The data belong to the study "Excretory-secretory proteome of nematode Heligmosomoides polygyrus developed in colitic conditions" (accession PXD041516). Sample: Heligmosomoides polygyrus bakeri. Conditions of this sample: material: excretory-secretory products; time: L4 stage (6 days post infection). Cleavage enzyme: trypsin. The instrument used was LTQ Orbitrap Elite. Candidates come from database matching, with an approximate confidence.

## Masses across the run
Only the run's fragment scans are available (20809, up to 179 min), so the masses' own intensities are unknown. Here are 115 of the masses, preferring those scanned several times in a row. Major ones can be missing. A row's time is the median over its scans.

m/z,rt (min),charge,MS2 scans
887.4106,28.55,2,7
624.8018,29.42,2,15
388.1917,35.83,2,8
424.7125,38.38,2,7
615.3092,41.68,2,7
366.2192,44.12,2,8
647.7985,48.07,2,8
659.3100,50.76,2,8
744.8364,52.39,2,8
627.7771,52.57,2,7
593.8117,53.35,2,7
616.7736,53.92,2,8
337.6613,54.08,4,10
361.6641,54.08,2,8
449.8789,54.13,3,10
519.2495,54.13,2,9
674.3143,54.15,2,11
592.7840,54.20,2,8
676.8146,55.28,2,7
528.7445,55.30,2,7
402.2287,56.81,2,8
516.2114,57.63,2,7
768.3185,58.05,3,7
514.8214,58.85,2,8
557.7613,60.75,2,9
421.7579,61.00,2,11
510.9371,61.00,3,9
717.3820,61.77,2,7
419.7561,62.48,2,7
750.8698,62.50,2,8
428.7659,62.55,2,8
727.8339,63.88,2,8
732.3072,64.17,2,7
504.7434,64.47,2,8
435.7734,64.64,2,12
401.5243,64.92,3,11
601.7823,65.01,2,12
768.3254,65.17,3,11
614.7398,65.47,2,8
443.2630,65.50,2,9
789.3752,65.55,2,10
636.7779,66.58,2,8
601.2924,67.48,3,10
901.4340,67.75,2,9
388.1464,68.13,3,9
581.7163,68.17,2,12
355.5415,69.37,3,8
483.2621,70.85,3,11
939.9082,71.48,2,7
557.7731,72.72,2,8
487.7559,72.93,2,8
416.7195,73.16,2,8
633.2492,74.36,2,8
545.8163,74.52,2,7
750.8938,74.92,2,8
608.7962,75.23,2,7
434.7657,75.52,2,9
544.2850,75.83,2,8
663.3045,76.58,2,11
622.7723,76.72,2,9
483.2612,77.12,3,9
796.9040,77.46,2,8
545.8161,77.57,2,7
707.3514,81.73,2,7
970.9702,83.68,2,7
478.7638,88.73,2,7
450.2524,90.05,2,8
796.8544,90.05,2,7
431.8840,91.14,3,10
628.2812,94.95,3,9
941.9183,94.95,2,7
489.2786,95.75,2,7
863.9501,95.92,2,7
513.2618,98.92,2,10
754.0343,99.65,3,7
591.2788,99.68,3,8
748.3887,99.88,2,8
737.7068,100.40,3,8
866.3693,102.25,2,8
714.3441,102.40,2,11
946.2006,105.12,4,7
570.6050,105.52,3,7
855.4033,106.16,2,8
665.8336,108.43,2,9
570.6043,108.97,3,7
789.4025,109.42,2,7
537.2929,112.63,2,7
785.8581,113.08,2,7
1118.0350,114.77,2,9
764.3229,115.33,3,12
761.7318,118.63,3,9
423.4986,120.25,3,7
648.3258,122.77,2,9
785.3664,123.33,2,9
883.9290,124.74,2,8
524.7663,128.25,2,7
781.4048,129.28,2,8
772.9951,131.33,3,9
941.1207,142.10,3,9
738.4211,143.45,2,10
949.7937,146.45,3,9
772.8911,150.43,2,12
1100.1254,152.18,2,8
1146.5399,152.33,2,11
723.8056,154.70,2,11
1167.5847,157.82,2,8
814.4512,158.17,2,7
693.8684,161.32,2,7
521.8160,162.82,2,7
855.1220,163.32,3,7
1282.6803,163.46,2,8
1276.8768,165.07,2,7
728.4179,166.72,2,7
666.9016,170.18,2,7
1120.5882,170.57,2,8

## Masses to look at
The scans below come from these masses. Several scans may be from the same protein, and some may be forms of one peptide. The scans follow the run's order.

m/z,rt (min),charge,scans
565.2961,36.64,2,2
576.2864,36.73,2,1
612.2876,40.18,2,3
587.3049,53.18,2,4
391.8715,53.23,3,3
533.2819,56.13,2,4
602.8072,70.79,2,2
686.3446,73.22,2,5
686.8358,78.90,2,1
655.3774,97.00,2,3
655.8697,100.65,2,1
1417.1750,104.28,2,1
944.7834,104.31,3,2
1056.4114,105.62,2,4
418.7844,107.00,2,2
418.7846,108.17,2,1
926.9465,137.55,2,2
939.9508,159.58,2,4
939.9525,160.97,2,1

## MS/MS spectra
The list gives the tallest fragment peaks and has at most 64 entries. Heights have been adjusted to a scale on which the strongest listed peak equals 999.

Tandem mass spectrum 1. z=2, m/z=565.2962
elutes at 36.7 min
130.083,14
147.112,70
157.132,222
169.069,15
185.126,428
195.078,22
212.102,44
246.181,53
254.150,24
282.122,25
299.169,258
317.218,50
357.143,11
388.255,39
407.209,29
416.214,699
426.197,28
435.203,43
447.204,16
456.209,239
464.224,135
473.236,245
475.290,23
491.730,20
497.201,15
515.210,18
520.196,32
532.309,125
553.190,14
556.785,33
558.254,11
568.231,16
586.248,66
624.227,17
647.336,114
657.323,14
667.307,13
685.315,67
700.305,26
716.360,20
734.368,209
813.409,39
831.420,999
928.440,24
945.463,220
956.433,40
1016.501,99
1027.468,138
Top candidate: LANPSDGSAAVK
ID confidence: almost certain
From: Venom allergen/ancylostoma secreted protein-like 12 (G4XWY0)
Fragment annotation: y9 at 831.42, y9^2 at 416.21, b2 at 185.13, b3 at 299.17, y10^2 at 473.24, a2 at 157.13, y10 at 945.46, y8 at 734.37, y6 at 532.31, y7 at 647.34, y11 at 1016.50, y1 at 147.11, y2 at 246.18, y3 at 317.22, NP internal at 212.10, y4 at 388.26, y9-H2O at 813.41, prec-NH3^2 at 556.79, y9-H2O^2 at 407.21, y10-NH3 at 928.44, y5 at 475.29, y8-H2O at 716.36, PSDGSA internal at 515.21, PSDG internal at 357.14

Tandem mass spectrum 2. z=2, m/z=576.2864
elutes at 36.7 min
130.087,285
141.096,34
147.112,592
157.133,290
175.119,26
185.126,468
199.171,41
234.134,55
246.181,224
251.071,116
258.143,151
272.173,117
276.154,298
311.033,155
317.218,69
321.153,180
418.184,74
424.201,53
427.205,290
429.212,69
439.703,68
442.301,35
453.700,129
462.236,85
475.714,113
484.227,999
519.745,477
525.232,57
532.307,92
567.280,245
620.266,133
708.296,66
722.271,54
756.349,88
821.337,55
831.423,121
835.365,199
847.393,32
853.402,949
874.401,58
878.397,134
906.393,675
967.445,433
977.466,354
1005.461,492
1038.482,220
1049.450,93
Relative to scan 1, this peptide measures about 21.98 Da heavier. Recurring here: that scan's b2, y1, y2, y3 and y6. Moved by the same mass, divided by the ion's charge: scan 1's y8 to 756.35, y9 to 853.40, y9^2 to 427.21, y10 to 967.45, y10^2 to 484.23.
Top candidate: LANPSDGSAAVK plus a sodium ion in place of a proton (+21.982 Da), site not determined
ID confidence: highly likely
From: Venom allergen/ancylostoma secreted protein-like 12 (G4XWY0)
Fragment annotation: y10^2 at 484.23, y9 at 853.40, b10 at 906.39, y1 at 147.11, b11 at 1005.46, y11^2 at 519.75, b2 at 185.13, y10 at 967.45, a11 at 977.47, y9^2 at 427.21, a2 at 157.13, y1-NH3 at 130.09, prec-H2O^2 at 567.28, y2 at 246.18, y11 at 1038.48, y6-NH3^2 at 258.14, a10 at 878.40, b6 at 620.27, y10-NH3^2 at 475.71, y6 at 532.31, y8 at 756.35, y3 at 317.22

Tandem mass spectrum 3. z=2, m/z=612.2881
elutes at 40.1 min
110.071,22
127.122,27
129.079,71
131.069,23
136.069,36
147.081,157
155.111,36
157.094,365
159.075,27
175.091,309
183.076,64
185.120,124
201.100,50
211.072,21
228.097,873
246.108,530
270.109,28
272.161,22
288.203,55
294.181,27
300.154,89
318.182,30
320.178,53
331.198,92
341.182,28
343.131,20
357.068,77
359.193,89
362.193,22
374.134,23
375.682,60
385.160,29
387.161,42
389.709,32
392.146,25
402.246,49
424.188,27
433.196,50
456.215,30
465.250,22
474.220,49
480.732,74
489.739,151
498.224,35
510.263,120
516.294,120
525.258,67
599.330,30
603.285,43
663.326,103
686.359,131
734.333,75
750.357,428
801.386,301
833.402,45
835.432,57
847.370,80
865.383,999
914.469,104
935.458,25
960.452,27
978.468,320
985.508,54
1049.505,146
Top candidate: SSALDSM(ox)NNIR
ID confidence: almost certain
From: Venom allergen/ancylostoma secreted protein-like 12 (G4XWY0)
Fragment annotation: y7 at 865.38, b3-H2O at 228.10, b3 at 246.11, y6 at 750.36, y8 at 978.47, y7-CH4SO at 801.39, y8^2 at 489.74, y9 at 1049.51, y6-CH4SO at 686.36, y4 at 516.29, y8-CH4SO at 914.47, y5 at 663.33, a4 at 331.20, ALD internal at 300.15, b4 at 359.19, y7-H2O at 847.37, y8-H2O^2 at 480.73, y9^2 at 525.26, y6^2 at 375.68, y2 at 288.20, y9-CH4SO at 985.51, y7^2 at 433.20, y3 at 402.25, b5 at 474.22, prec-H2O^2 at 603.29, y5-CH4SO at 599.33, b4-H2O at 341.18, SA internal at 159.08, y8-H2O at 960.45, y7-H2O^2 at 424.19, SAL internal at 272.16

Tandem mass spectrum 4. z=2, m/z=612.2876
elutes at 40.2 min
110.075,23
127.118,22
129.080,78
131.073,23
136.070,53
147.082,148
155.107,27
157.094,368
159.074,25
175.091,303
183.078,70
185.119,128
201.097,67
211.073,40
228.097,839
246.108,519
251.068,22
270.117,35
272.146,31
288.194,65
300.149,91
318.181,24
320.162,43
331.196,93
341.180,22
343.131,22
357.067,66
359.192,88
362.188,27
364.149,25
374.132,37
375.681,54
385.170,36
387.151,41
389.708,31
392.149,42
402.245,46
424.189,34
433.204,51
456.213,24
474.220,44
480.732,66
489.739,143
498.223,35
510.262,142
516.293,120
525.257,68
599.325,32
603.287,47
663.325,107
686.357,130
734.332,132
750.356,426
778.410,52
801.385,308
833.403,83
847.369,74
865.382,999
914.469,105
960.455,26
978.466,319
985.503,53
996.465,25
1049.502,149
The same precursor as scan 3 and at about the same time. The peaks in common include that scan's y5, y6, y6^2, y7, y8, y8^2, y9 and y9^2.
Top candidate: SSALDSM(ox)NNIR
ID confidence: almost certain
From: Venom allergen/ancylostoma secreted protein-like 12 (G4XWY0)
Fragment annotation: y7 at 865.38, b3-H2O at 228.10, b3 at 246.11, y6 at 750.36, y8 at 978.47, y7-CH4SO at 801.39, y9 at 1049.50, y8^2 at 489.74, y6-CH4SO at 686.36, y4 at 516.29, y5 at 663.33, y8-CH4SO at 914.47, a4 at 331.20, b4 at 359.19, y7-H2O at 847.37, y9^2 at 525.26, y8-H2O^2 at 480.73, y6^2 at 375.68, y9-CH4SO at 985.50, prec-H2O^2 at 603.29, y3 at 402.25, b5 at 474.22, y7-H2O^2 at 424.19, y5-CH4SO at 599.33, y8-H2O at 960.46, b5-H2O at 456.21, b4-H2O at 341.18

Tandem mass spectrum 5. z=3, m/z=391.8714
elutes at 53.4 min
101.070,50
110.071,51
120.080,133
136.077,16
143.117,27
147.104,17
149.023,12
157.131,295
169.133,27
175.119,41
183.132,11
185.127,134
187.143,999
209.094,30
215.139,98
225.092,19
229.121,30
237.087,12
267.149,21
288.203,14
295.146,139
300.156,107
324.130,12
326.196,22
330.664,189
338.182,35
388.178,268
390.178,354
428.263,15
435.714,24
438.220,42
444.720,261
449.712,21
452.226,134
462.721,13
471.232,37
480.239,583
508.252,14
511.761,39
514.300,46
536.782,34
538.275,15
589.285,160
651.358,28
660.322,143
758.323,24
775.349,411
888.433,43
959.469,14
Top candidate: TIALDAHNYR
ID confidence: almost certain
From: Venom allergen/ancylostoma secreted protein-like 12 (G4XWY0)
Fragment annotation: a2 at 187.14, y8^2 at 480.24, y6 at 775.35, y6^2 at 388.18, y7^2 at 444.72, y5^2 at 330.66, y4 at 589.29, y5 at 660.32, y4^2 at 295.15, y3 at 452.23, IA internal at 185.13, ALD internal at 300.16, b2 at 215.14, immonium H at 110.07, y7 at 888.43, y1 at 175.12, y8-H2O^2 at 471.23, y2 at 338.18, y9^2 at 536.78, y6-NH3 at 758.32, y7-H2O^2 at 435.71, immonium Y at 136.08, y8 at 959.47, DAH internal at 324.13

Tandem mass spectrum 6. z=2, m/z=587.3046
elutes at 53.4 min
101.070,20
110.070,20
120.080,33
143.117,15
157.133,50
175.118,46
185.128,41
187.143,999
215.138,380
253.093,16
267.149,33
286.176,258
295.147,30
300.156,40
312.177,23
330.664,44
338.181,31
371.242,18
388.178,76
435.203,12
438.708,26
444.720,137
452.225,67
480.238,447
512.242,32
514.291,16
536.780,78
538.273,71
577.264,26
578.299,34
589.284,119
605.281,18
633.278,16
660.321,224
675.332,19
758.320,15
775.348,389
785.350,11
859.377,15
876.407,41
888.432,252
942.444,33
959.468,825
The same neutral mass as scan 5, at another charge and at about the same time. Shared peaks include that scan's y5^2, y6, y6^2, y7, y7^2, y8, y8^2 and y9^2.
Top candidate: TIALDAHNYR
ID confidence: almost certain
From: Venom allergen/ancylostoma secreted protein-like 12 (G4XWY0)
Fragment annotation: a2 at 187.14, y8 at 959.47, y8^2 at 480.24, y6 at 775.35, b2 at 215.14, b3 at 286.18, y7 at 888.43, y5 at 660.32, y7^2 at 444.72, y4 at 589.28, y9^2 at 536.78, y6^2 at 388.18, y3 at 452.23, IA-CO internal at 157.13, y1 at 175.12, y5^2 at 330.66, IA internal at 185.13, ALD internal at 300.16, prec-H2O^2 at 578.30, y8-NH3 at 942.44, y2 at 338.18, immonium H at 110.07, b5 at 514.29, y6-NH3 at 758.32

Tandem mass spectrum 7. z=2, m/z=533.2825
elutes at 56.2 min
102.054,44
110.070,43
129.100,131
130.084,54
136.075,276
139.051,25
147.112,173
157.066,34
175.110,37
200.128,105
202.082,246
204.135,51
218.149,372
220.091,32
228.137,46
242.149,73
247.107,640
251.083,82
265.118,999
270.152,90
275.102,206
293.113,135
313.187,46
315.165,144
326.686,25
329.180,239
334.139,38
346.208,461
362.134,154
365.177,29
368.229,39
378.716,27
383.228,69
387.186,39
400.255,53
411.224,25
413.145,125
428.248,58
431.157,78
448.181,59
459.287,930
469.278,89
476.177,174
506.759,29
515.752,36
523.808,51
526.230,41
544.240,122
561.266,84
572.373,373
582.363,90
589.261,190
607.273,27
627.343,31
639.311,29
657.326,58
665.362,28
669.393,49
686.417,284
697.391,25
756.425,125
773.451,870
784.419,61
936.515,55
Top candidate: EYSNIIQAK
ID confidence: almost certain
From: Venom allergen/ancylostoma secreted protein-like 12 (G4XWY0)
Fragment annotation: a2 at 265.12, y4 at 459.29, y7 at 773.45, y3 at 346.21, y5 at 572.37, y2 at 218.15, y6 at 686.42, immonium Y at 136.08, SN internal at 202.08, y3-NH3 at 329.18, b2-H2O at 275.10, b5-H2O at 589.26, b4-H2O at 476.18, y1 at 147.11, b3-H2O at 362.13, SNI internal at 315.17, b2 at 293.11, y7-NH3 at 756.43, NIIQ internal at 469.28, IQ internal at 242.15, SNII internal at 428.25, y8 at 936.52, y1-NH3 at 130.08, y6-NH3 at 669.39, IQA internal at 313.19, a1 at 102.05, y7-NH3^2 at 378.72, b5 at 607.27

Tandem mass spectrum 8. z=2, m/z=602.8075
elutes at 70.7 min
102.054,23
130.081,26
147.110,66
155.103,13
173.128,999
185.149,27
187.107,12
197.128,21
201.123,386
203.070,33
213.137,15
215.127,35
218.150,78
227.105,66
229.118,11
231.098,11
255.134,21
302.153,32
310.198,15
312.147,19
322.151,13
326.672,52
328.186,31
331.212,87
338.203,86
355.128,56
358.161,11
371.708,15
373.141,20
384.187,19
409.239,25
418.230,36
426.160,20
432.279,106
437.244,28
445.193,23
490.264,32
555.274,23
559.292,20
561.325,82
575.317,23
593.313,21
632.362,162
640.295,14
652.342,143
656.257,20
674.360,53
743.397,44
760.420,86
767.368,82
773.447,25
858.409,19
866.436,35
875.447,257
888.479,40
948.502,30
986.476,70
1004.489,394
Top candidate: SLEDQAETLAK
ID confidence: almost certain
From: Venom allergen/ancylostoma secreted protein-like 12 (G4XWY0)
Fragment annotation: a2 at 173.13, y9 at 1004.49, b2 at 201.12, y8 at 875.45, y6 at 632.36, y4 at 432.28, y7 at 760.42, y5 at 561.33, y2 at 218.15, y9-H2O at 986.48, y1 at 147.11, y7-NH3 at 743.40, immonium E at 102.05, b4 at 445.19, y10^2 at 559.29, y7-H2O^2 at 371.71, ET internal at 231.10, LED internal at 358.16

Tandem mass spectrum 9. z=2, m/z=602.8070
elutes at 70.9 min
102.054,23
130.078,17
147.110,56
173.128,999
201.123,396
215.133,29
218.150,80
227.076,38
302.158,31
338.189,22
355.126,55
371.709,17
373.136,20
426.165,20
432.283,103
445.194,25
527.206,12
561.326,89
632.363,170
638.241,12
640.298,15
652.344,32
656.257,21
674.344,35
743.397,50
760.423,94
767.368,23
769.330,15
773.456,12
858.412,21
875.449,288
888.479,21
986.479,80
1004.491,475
Same precursor as scan 8 and at about the same time. Shared peaks include that scan's b4, y2, y4, y5, y6, y7, y8 and y9.
Top candidate: SLEDQAETLAK
ID confidence: almost certain
From: Venom allergen/ancylostoma secreted protein-like 12 (G4XWY0)
Fragment annotation: a2 at 173.13, y9 at 1004.49, b2 at 201.12, y8 at 875.45, y6 at 632.36, y4 at 432.28, y7 at 760.42, y5 at 561.33, y9-H2O at 986.48, y2 at 218.15, EDQ-H2O internal at 355.13, y7-NH3 at 743.40, b4 at 445.19, immonium E at 102.05, EDQ internal at 373.14, y7-H2O^2 at 371.71

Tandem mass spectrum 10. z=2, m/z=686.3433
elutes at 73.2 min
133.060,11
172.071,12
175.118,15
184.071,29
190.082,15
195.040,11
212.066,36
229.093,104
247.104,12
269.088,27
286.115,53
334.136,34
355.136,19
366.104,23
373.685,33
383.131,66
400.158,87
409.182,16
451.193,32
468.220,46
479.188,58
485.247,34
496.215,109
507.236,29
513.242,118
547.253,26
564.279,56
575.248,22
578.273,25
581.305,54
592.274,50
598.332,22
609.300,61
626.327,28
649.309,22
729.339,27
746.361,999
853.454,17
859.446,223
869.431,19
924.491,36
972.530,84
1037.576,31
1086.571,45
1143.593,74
Top candidate: NNGNLLPAASNMR
ID confidence: almost certain
From: Venom allergen/ancylostoma secreted protein-like 12 (G4XWY0)
Fragment annotation: y7 at 746.36, y8 at 859.45, b5 at 513.24, b5-NH3 at 496.22, b2 at 229.09, b4 at 400.16, y9 at 972.53, y11 at 1143.59, b4-NH3 at 383.13, b6-NH3 at 609.30, b3 at 286.12, y10 at 1086.57, b2-NH3 at 212.07, a5 at 485.25, y7^2 at 373.69, y4 at 507.24, b6 at 626.33, y7-NH3 at 729.34, b3-NH3 at 269.09, y5 at 578.27, y6 at 649.31, a6 at 598.33, y1 at 175.12, NG internal at 172.07

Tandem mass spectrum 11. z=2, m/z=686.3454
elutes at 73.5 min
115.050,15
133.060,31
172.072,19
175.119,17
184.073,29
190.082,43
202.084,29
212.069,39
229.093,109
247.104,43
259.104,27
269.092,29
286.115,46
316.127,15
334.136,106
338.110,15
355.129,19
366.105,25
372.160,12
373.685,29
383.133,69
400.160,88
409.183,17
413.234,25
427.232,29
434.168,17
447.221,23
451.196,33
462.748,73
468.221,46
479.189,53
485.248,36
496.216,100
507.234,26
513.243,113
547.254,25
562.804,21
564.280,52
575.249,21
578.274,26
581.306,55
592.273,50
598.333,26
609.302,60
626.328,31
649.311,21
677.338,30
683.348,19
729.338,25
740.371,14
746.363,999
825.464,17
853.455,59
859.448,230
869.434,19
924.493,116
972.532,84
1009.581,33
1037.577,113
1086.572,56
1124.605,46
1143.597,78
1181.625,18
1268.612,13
The same precursor as scan 10 and at about the same time. Recurring here: that scan's y5, y6, y7, y7^2, y8, y9, y10 and y11.
Top candidate: NNGNLLPAASNMR
ID confidence: almost certain
From: Venom allergen/ancylostoma secreted protein-like 12 (G4XWY0)
Fragment annotation: y7 at 746.36, y8 at 859.45, b5 at 513.24, b2 at 229.09, b5-NH3 at 496.22, b4 at 400.16, y9 at 972.53, y11 at 1143.60, b4-NH3 at 383.13, b6-NH3 at 609.30, y10 at 1086.57, b3 at 286.12, b2-NH3 at 212.07, a5 at 485.25, b6 at 626.33, prec-H2O^2 at 677.34, y7^2 at 373.69, SN-H2O internal at 184.07, b3-NH3 at 269.09, SN internal at 202.08, y4 at 507.23, y5 at 578.27, a6 at 598.33, y7-NH3 at 729.34, y6 at 649.31, NG internal at 172.07, y1 at 175.12, a4 at 372.16

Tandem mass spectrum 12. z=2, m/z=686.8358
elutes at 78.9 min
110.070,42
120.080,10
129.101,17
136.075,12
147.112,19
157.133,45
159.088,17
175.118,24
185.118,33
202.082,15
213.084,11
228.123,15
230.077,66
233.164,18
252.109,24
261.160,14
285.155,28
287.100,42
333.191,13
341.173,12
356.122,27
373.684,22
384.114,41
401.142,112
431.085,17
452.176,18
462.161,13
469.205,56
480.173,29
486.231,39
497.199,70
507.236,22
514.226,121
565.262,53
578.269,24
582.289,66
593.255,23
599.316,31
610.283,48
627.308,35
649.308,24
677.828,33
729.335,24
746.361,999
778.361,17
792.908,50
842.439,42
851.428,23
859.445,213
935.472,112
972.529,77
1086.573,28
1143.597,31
Compared with scan 11, the neutral mass is about 0.98 Da heavier. The peaks in common include that scan's y5, y6, y7, y7^2, y8, y9, y10 and y11. Shifted by that mass: scan 11's b2 to 230.08, b3 to 287.10, b4 to 401.14, b5 to 514.23, b6 to 627.31.
Top candidate: NN(deam)GNLLPAASNMR
ID confidence: highly likely
From: Venom allergen/ancylostoma secreted protein-like 12 (G4XWY0)
Fragment annotation: y7 at 746.36, y8 at 859.45, b5 at 514.23, b4 at 401.14, y9 at 972.53, b5-NH3 at 497.20, b2 at 230.08, b6-NH3 at 610.28, b3 at 287.10, b4-NH3 at 384.11, a5 at 486.23, b6 at 627.31, prec-H2O^2 at 677.83, y11 at 1143.60, a6 at 599.32, y10 at 1086.57, GNL internal at 285.16, y1 at 175.12, y6 at 649.31, y7-NH3 at 729.34, y5 at 578.27, y4 at 507.24, y7^2 at 373.68, a2 at 202.08

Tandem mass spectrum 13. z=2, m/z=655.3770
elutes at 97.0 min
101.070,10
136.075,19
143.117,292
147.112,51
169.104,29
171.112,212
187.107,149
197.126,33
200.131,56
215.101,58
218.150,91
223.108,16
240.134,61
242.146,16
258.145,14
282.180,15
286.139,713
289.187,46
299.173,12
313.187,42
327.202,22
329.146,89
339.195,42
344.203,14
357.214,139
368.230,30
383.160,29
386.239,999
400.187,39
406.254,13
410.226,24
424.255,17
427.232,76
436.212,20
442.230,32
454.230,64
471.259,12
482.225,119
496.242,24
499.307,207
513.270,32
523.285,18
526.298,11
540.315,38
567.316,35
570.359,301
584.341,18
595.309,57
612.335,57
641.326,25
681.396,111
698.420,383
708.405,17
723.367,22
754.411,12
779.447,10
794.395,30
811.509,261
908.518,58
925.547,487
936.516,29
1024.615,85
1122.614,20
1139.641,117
Top candidate: GLDVNLQALPAAK
ID confidence: almost certain
From: Venom allergen/ancylostoma secreted protein-like 12 (G4XWY0)
Fragment annotation: y4 at 386.24, b3 at 286.14, y9 at 925.55, y7 at 698.42, y6 at 570.36, a2 at 143.12, y8 at 811.51, b2 at 171.11, DV-CO internal at 187.11, b5-NH3 at 482.23, y11 at 1139.64, y7-NH3 at 681.40, y2 at 218.15, DVN internal at 329.15, y10 at 1024.62, NLQA internal at 427.23, PAA internal at 240.13, DV internal at 215.10, y9-NH3 at 908.52, b6-NH3 at 595.31, b6 at 612.34, y1 at 147.11, y3 at 289.19, LQA internal at 313.19, LDVN internal at 442.23, y4-H2O at 368.23, b7-NH3 at 723.37, VNL internal at 327.20, y11-NH3 at 1122.61, a6 at 584.34, ALP internal at 282.18, a3 at 258.15, y8^2 at 406.25, immonium Q at 101.07

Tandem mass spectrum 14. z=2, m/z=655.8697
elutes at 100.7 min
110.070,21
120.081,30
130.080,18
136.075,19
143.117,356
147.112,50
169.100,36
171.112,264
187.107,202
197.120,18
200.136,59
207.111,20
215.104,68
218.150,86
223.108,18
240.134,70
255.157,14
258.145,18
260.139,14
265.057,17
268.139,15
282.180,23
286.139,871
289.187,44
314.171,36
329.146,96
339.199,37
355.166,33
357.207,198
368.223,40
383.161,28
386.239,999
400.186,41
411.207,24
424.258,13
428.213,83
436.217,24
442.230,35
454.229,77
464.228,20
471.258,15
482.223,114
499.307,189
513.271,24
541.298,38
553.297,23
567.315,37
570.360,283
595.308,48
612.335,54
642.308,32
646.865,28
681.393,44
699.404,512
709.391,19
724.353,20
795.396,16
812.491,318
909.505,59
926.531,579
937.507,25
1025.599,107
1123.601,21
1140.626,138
Relative to scan 13, this peptide measures about 0.99 Da heavier. Shared peaks include scan 13's b2, b3, b6, y1, y2, y3, y4 and y6. Moved by the same mass: that scan's y7 to 699.40, y8 to 812.49, y9 to 926.53, y10 to 1025.60, y11 to 1140.63.
Top candidate: GLDVNLQ(deam)ALPAAK
ID confidence: almost certain
From: Venom allergen/ancylostoma secreted protein-like 12 (G4XWY0)
Fragment annotation: y4 at 386.24, b3 at 286.14, y9 at 926.53, y7 at 699.40, a2 at 143.12, y8 at 812.49, y6 at 570.36, b2 at 171.11, DV-CO internal at 187.11, y11 at 1140.63, b5-NH3 at 482.22, y10 at 1025.60, DVN internal at 329.15, y2 at 218.15, NLQ(deam)A internal at 428.21, PAA internal at 240.13, DV internal at 215.10, y9-NH3 at 909.51, b6 at 612.34, y1 at 147.11, b6-NH3 at 595.31, y3 at 289.19, LQ(deam)A internal at 314.17, LDVN internal at 442.23, prec-H2O^2 at 646.87, ALP internal at 282.18, y11-NH3 at 1123.60, b7-NH3 at 724.35, a3 at 258.15

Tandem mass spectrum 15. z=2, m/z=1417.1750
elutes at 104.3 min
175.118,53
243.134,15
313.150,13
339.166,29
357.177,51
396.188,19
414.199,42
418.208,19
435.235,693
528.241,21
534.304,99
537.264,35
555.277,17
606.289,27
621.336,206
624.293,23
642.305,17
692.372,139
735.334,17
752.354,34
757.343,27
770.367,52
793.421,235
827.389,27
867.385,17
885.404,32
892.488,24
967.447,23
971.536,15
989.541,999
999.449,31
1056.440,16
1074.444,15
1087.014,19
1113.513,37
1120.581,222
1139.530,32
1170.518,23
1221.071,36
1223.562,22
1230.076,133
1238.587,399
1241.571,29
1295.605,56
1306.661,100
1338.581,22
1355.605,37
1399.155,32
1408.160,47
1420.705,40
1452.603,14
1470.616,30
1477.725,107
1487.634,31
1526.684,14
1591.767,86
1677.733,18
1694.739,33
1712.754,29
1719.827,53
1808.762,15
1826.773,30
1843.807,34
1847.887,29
Top candidate: ELNPTSQGGTQQNGNWMPVTASVPYR via the M+1 peak
ID confidence: almost certain
From: Venom allergen/ancylostoma secreted protein-like 12 (G4XWY0)
Fragment annotation: y9 at 989.54, y3 at 435.24, y23^2 at 1238.59, y7 at 793.42, y10 at 1120.58, y5 at 621.34, y6 at 692.37, y23-NH3^2 at 1230.08, y13 at 1477.73, y11 at 1306.66, y4 at 534.30, y14 at 1591.77, y24^2 at 1295.61, y15 at 1719.83, y1 at 175.12, b7 at 770.37, b3 at 357.18, prec-NH3^2 at 1408.16, PTSQ internal at 414.20, y12 at 1420.71, b11 at 1113.51, b5-H2O at 537.26, b17 at 1843.81, b7-H2O at 752.35, b16-H2O at 1694.74, y21^2 at 1139.53, b17-NH3 at 1826.77, b16 at 1712.75, b12 at 1241.57, b3-H2O at 339.17, y16 at 1847.89, b8 at 827.39, y8 at 892.49, b6-H2O at 624.29, b10-H2O at 967.45, b13-NH3 at 1338.58, b12-H2O at 1223.56, PTSQGG internal at 528.24, y3-NH3 at 418.21, y20-H2O^2 at 1087.01, b9-NH3 at 867.39, b6 at 642.31, b5 at 555.28, y9-H2O at 971.54, b2 at 243.13, b15 at 1526.68, NPT internal at 313.15

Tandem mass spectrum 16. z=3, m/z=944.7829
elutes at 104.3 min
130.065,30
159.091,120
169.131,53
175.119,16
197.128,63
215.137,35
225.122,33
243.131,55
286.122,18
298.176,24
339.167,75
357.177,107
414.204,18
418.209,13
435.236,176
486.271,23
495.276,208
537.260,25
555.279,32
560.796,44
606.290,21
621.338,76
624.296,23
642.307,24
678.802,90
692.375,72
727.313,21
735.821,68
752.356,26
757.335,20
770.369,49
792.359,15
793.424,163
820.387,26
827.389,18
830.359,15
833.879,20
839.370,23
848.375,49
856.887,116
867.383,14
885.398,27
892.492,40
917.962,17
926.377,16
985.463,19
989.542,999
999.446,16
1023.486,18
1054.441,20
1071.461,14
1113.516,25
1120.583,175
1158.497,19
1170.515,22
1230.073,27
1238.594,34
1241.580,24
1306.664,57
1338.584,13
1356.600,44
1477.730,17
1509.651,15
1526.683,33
Top candidate: ELNPTSQGGTQQNGNWMPVTASVPYR
ID confidence: almost certain
From: Venom allergen/ancylostoma secreted protein-like 12 (G4XWY0)
Fragment annotation: y9 at 989.54, y9^2 at 495.28, y3 at 435.24, y10 at 1120.58, y7 at 793.42, immonium W at 159.09, b3 at 357.18, y5 at 621.34, b3-H2O at 339.17, y6 at 692.38, PV internal at 197.13, y11 at 1306.66, b2 at 243.13, b7 at 770.37, y10^2 at 560.80, y8 at 892.49, a2 at 215.14, y23^2 at 1238.59, b2-H2O at 225.12, b15 at 1526.68, b5 at 555.28, y23-NH3^2 at 1230.07, b7-H2O at 752.36, b11 at 1113.52, b12 at 1241.58, PVT internal at 298.18, b6 at 642.31, y9-H2O^2 at 486.27, b6-H2O at 624.30, b10 at 985.46, y19-NH3^2 at 1023.49, b8 at 827.39, y13 at 1477.73, y1 at 175.12, b15-NH3 at 1509.65, b9-NH3 at 867.38, b13-NH3 at 1338.58, y3-NH3 at 418.21

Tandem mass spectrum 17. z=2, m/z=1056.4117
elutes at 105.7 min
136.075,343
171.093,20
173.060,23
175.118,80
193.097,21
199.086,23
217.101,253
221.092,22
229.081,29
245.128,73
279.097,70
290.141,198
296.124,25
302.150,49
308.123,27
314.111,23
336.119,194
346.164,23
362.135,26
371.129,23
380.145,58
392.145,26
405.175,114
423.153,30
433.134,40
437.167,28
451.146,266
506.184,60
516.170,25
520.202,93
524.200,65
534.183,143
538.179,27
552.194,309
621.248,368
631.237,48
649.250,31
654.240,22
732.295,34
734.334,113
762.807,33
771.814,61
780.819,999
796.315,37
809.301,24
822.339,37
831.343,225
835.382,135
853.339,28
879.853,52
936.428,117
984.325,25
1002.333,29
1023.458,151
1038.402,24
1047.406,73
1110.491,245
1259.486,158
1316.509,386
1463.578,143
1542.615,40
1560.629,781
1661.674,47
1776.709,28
Top candidate: DGYDTPFGC(mmts)SSTTITDDDR
ID confidence: almost certain
From: Venom allergen/ancylostoma secreted protein-like 12 (G4XWY0)
Fragment annotation: y14^2 at 780.82, y14 at 1560.63, y12 at 1316.51, y5 at 621.25, immonium Y at 136.08, b5 at 552.19, b4 at 451.15, y10 at 1110.49, y15^2 at 831.34, b3 at 336.12, y11 at 1259.49, y9 at 1023.46, b5-H2O at 534.18, y13 at 1463.58, y7 at 835.38, y8 at 936.43, y3 at 405.18, y6 at 734.33, y4 at 520.20, y1 at 175.12, PF internal at 245.13, prec-H2O^2 at 1047.41, YD internal at 279.10, a5 at 524.20, y14-H2O^2 at 771.81, YDT internal at 380.15, y16-H2O^2 at 879.85, PFG internal at 302.15, b6-H2O at 631.24, y15 at 1661.67, b4-H2O at 433.13, y14-H2O at 1542.62, b7 at 796.32, y15-H2O^2 at 822.34, y13^2 at 732.30, b6 at 649.25, a4 at 423.15, b9 at 1002.33, GYDT internal at 437.17, y16 at 1776.71, b8 at 853.34, a3 at 308.12, PFGC(mmts)S internal at 538.18, YDT-H2O internal at 362.14, b9-H2O at 984.33, GY internal at 221.09, GY-CO internal at 193.10

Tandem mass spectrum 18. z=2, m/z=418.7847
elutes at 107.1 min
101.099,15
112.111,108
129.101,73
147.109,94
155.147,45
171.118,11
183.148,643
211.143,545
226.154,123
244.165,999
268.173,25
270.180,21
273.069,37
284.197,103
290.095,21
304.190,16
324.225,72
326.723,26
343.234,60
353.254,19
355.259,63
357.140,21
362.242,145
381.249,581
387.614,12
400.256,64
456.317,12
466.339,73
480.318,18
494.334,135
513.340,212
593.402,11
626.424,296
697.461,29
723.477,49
Top candidate: (+26)-LALGLVPK
ID confidence: highly likely
From: Venom allergen/ancylostoma secreted protein-like 12 (G4XWY0)
Fragment annotation: y2 at 244.17, a2 at 183.15, b4 at 381.25, b2 at 211.14, y6 at 626.42, y5 at 513.34, b5 at 494.33, y2-H2O at 226.15, a1 at 112.11, LGL internal at 284.20, a5 at 466.34, y1-H2O at 129.10, b3 at 324.23, y3 at 343.23, y7 at 697.46, GLV internal at 270.18, a4 at 353.25, y4 at 456.32, b6 at 593.40

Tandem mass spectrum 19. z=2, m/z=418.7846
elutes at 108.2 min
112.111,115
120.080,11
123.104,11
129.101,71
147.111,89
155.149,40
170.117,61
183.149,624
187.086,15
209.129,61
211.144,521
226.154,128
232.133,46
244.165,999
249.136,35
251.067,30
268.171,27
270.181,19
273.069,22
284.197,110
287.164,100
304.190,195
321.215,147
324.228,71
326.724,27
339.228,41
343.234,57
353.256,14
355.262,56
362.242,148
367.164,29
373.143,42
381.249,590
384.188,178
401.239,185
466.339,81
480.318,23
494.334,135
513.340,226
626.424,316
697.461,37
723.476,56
Same precursor as scan 18. Recurring here: scan 18's b3, b4, b5, y2, y3, y5, y6 and y7.
Top candidate: (+26)-LALGLVPK
ID confidence: highly likely
From: Venom allergen/ancylostoma secreted protein-like 12 (G4XWY0)
Fragment annotation: y2 at 244.17, a2 at 183.15, b4 at 381.25, b2 at 211.14, y6 at 626.42, y5 at 513.34, b5 at 494.33, y2-H2O at 226.15, a1 at 112.11, LGL internal at 284.20, y1 at 147.11, a5 at 466.34, y1-H2O at 129.10, b3 at 324.23, y3 at 343.23, y7 at 697.46, GLV internal at 270.18, a4 at 353.26

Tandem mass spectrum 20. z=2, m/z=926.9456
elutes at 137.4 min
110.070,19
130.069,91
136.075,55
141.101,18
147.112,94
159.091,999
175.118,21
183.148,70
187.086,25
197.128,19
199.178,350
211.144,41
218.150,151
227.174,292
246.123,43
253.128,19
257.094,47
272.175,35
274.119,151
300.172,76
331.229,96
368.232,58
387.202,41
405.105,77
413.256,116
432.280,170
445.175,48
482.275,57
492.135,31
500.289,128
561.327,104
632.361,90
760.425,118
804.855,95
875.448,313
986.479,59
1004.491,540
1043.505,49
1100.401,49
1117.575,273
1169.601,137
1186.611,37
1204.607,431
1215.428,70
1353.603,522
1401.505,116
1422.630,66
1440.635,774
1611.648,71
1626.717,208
Against scan 8, this peptide measures about 648.28 Da heavier. The peaks in common include scan 8's y1, y2, y4, y5, y6, y7, y8 and y9.
Top candidate: LLWSC(mmts)SLEDQAETLAK
ID confidence: almost certain
From: Venom allergen/ancylostoma secreted protein-like 12 (G4XWY0)
Fragment annotation: immonium W at 159.09, y13 at 1440.64, y9 at 1004.49, y12 at 1353.60, y11 at 1204.61, a2 at 199.18, y8 at 875.45, b2 at 227.17, y10 at 1117.58, y14 at 1626.72, y4 at 432.28, WS internal at 274.12, y2 at 218.15, b4 at 500.29, y7 at 760.43, b3 at 413.26, y5 at 561.33, y14-H2O^2 at 804.86, y1 at 147.11, y6 at 632.36, LW internal at 300.17, y13-H2O at 1422.63, y9-H2O at 986.48, b4-H2O at 482.28, WS-CO internal at 246.12, LWS internal at 387.20, LW-CO internal at 272.18

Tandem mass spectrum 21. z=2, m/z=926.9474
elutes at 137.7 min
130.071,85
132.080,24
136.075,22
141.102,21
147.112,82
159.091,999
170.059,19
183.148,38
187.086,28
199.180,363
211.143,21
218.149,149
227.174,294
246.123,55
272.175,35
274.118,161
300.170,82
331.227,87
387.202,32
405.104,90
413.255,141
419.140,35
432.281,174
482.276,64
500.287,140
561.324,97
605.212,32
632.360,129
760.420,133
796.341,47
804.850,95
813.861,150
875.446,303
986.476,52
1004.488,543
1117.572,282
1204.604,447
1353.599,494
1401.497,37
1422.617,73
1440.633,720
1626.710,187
Same precursor as scan 20 and at about the same time. The peaks in common include scan 20's y7, y8, y9, y10, y11, y12, y13 and y14.
Top candidate: LLWSC(mmts)SLEDQAETLAK
ID confidence: almost certain
From: Venom allergen/ancylostoma secreted protein-like 12 (G4XWY0)
Fragment annotation: immonium W at 159.09, y13 at 1440.63, y9 at 1004.49, y12 at 1353.60, y11 at 1204.60, a2 at 199.18, y8 at 875.45, b2 at 227.17, y10 at 1117.57, y14 at 1626.71, y4 at 432.28, WS internal at 274.12, y14^2 at 813.86, y2 at 218.15, b3 at 413.26, b4 at 500.29, y7 at 760.42, y6 at 632.36, y5 at 561.32, y14-H2O^2 at 804.85, y1 at 147.11, LW internal at 300.17, y13-H2O at 1422.62, b4-H2O at 482.28, WS-CO internal at 246.12, y9-H2O at 986.48, LW-CO internal at 272.18, LWS internal at 387.20

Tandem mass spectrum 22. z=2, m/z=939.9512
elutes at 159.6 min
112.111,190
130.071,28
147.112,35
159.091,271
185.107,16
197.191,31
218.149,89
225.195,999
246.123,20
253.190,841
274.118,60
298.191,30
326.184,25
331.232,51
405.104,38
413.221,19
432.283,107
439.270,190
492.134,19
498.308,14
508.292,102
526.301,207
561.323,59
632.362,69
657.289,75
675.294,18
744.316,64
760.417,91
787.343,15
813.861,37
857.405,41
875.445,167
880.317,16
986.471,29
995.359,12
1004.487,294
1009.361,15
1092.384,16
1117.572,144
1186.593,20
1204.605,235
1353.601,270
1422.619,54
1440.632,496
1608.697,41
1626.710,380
Against scan 21, the neutral mass is about 26.01 Da heavier. Recurring here: that scan's y8, y9, y10, y11, y12, y13, y14 and y14^2. Moved by the same mass: scan 21's b3 to 439.27, b4 to 526.30.
Top candidate: (+26)-LLWSC(mmts)SLEDQAETLAK
ID confidence: more likely than not
From: Venom allergen/ancylostoma secreted protein-like 12 (G4XWY0), if the peptide is right
Fragment annotation: a2 at 225.20, b2 at 253.19, y13 at 1440.63, y14 at 1626.71, y9 at 1004.49, immonium W at 159.09, y12 at 1353.60, y11 at 1204.61, b4 at 526.30, a1 at 112.11, b3 at 439.27, y8 at 875.45, y10 at 1117.57, y4 at 432.28, b4-H2O at 508.29, y7 at 760.42, y2 at 218.15, b5-H2O at 657.29, y6 at 632.36, b6-H2O at 744.32, WS internal at 274.12, y5 at 561.32, y13-H2O at 1422.62, y3 at 331.23, y14-H2O at 1608.70, b7-H2O at 857.41, y14^2 at 813.86, y1 at 147.11, y9-H2O at 986.47, y11-H2O at 1186.59, WS-CO internal at 246.12, b5 at 675.29, a4 at 498.31

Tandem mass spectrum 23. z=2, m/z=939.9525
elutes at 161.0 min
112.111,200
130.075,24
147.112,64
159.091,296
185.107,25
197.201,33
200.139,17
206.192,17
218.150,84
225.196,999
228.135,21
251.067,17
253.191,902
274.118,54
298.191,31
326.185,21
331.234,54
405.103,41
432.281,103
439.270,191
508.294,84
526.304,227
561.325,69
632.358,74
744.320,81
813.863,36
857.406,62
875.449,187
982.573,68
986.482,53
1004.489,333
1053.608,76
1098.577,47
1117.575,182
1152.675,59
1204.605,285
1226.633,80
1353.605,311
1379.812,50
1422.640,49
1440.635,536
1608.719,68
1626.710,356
Relative to scan 21, the neutral mass is about 26.01 Da heavier. The peaks in common include scan 21's y8, y9, y10, y11, y12, y13, y14 and y14^2. Shifted by that mass: scan 21's b2 to 253.19, b3 to 439.27, b4 to 526.30.
Top candidate: (+26)-LLWSC(mmts)SLEDQAETLAK
ID confidence: more likely than not
From: Venom allergen/ancylostoma secreted protein-like 12 (G4XWY0), if the peptide is right
Fragment annotation: a2 at 225.20, b2 at 253.19, y13 at 1440.64, y14 at 1626.71, y9 at 1004.49, y12 at 1353.61, immonium W at 159.09, y11 at 1204.61, b4 at 526.30, a1 at 112.11, b3 at 439.27, y8 at 875.45, y10 at 1117.58, y4 at 432.28, b4-H2O at 508.29, y2 at 218.15, b6-H2O at 744.32, y6 at 632.36, y5 at 561.33, y14-H2O at 1608.72, y1 at 147.11, b7-H2O at 857.41, y3 at 331.23, WS internal at 274.12, y9-H2O at 986.48, y13-H2O at 1422.64, y14^2 at 813.86, y2-H2O at 200.14

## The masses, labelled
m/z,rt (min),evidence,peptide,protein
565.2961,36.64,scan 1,LANPSDGSAAVK,Venom allergen/ancylostoma secreted protein-like 12 (G4XWY0)
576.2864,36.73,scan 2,LANPSDGSAAVK with a sodium ion in place of a proton (+21.982 Da); the site is not settled,Venom allergen/ancylostoma secreted protein-like 12 (G4XWY0)
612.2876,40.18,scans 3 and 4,SSALDSM(ox)NNIR,Venom allergen/ancylostoma secreted protein-like 12 (G4XWY0)
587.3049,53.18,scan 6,TIALDAHNYR,Venom allergen/ancylostoma secreted protein-like 12 (G4XWY0)
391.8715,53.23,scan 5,TIALDAHNYR,Venom allergen/ancylostoma secreted protein-like 12 (G4XWY0)
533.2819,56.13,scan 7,EYSNIIQAK,Venom allergen/ancylostoma secreted protein-like 12 (G4XWY0)
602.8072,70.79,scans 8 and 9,SLEDQAETLAK,Venom allergen/ancylostoma secreted protein-like 12 (G4XWY0)
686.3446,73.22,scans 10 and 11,NNGNLLPAASNMR,Venom allergen/ancylostoma secreted protein-like 12 (G4XWY0)
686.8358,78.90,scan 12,NN(deam)GNLLPAASNMR,Venom allergen/ancylostoma secreted protein-like 12 (G4XWY0)
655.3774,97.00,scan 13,GLDVNLQALPAAK,Venom allergen/ancylostoma secreted protein-like 12 (G4XWY0)
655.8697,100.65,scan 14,GLDVNLQ(deam)ALPAAK,Venom allergen/ancylostoma secreted protein-like 12 (G4XWY0)
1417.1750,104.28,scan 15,ELNPTSQGGTQQNGNWMPVTASVPYR via the M+1 peak,Venom allergen/ancylostoma secreted protein-like 12 (G4XWY0)
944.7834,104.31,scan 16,ELNPTSQGGTQQNGNWMPVTASVPYR,Venom allergen/ancylostoma secreted protein-like 12 (G4XWY0)
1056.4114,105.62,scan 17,DGYDTPFGC(mmts)SSTTITDDDR,Venom allergen/ancylostoma secreted protein-like 12 (G4XWY0)
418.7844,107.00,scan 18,(+26)-LALGLVPK,Venom allergen/ancylostoma secreted protein-like 12 (G4XWY0)
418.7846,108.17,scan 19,(+26)-LALGLVPK,Venom allergen/ancylostoma secreted protein-like 12 (G4XWY0)
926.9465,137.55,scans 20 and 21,LLWSC(mmts)SLEDQAETLAK,Venom allergen/ancylostoma secreted protein-like 12 (G4XWY0)
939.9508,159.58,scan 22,(+26)-LLWSC(mmts)SLEDQAETLAK (uncertain),"Venom allergen/ancylostoma secreted protein-like 12 (G4XWY0), if the peptide is right"
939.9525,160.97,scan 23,(+26)-LLWSC(mmts)SLEDQAETLAK (uncertain),"Venom allergen/ancylostoma secreted protein-like 12 (G4XWY0), if the peptide is right"

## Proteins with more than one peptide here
- Scans 1, 2, 3, 4, 5, 6, 7, 8, 9, 10, 11, 12, 13, 14, 15, 16, 17, 18, 19, 20 and 21: 11 peptides of Venom allergen/ancylostoma secreted protein-like 12 (G4XWY0). These scans cover residues 23-52, 60-72, 77-92, 132-152, 268-277, 281-301 and 324-349 of its 453 residues. Scans 22 and 23 may belong here too.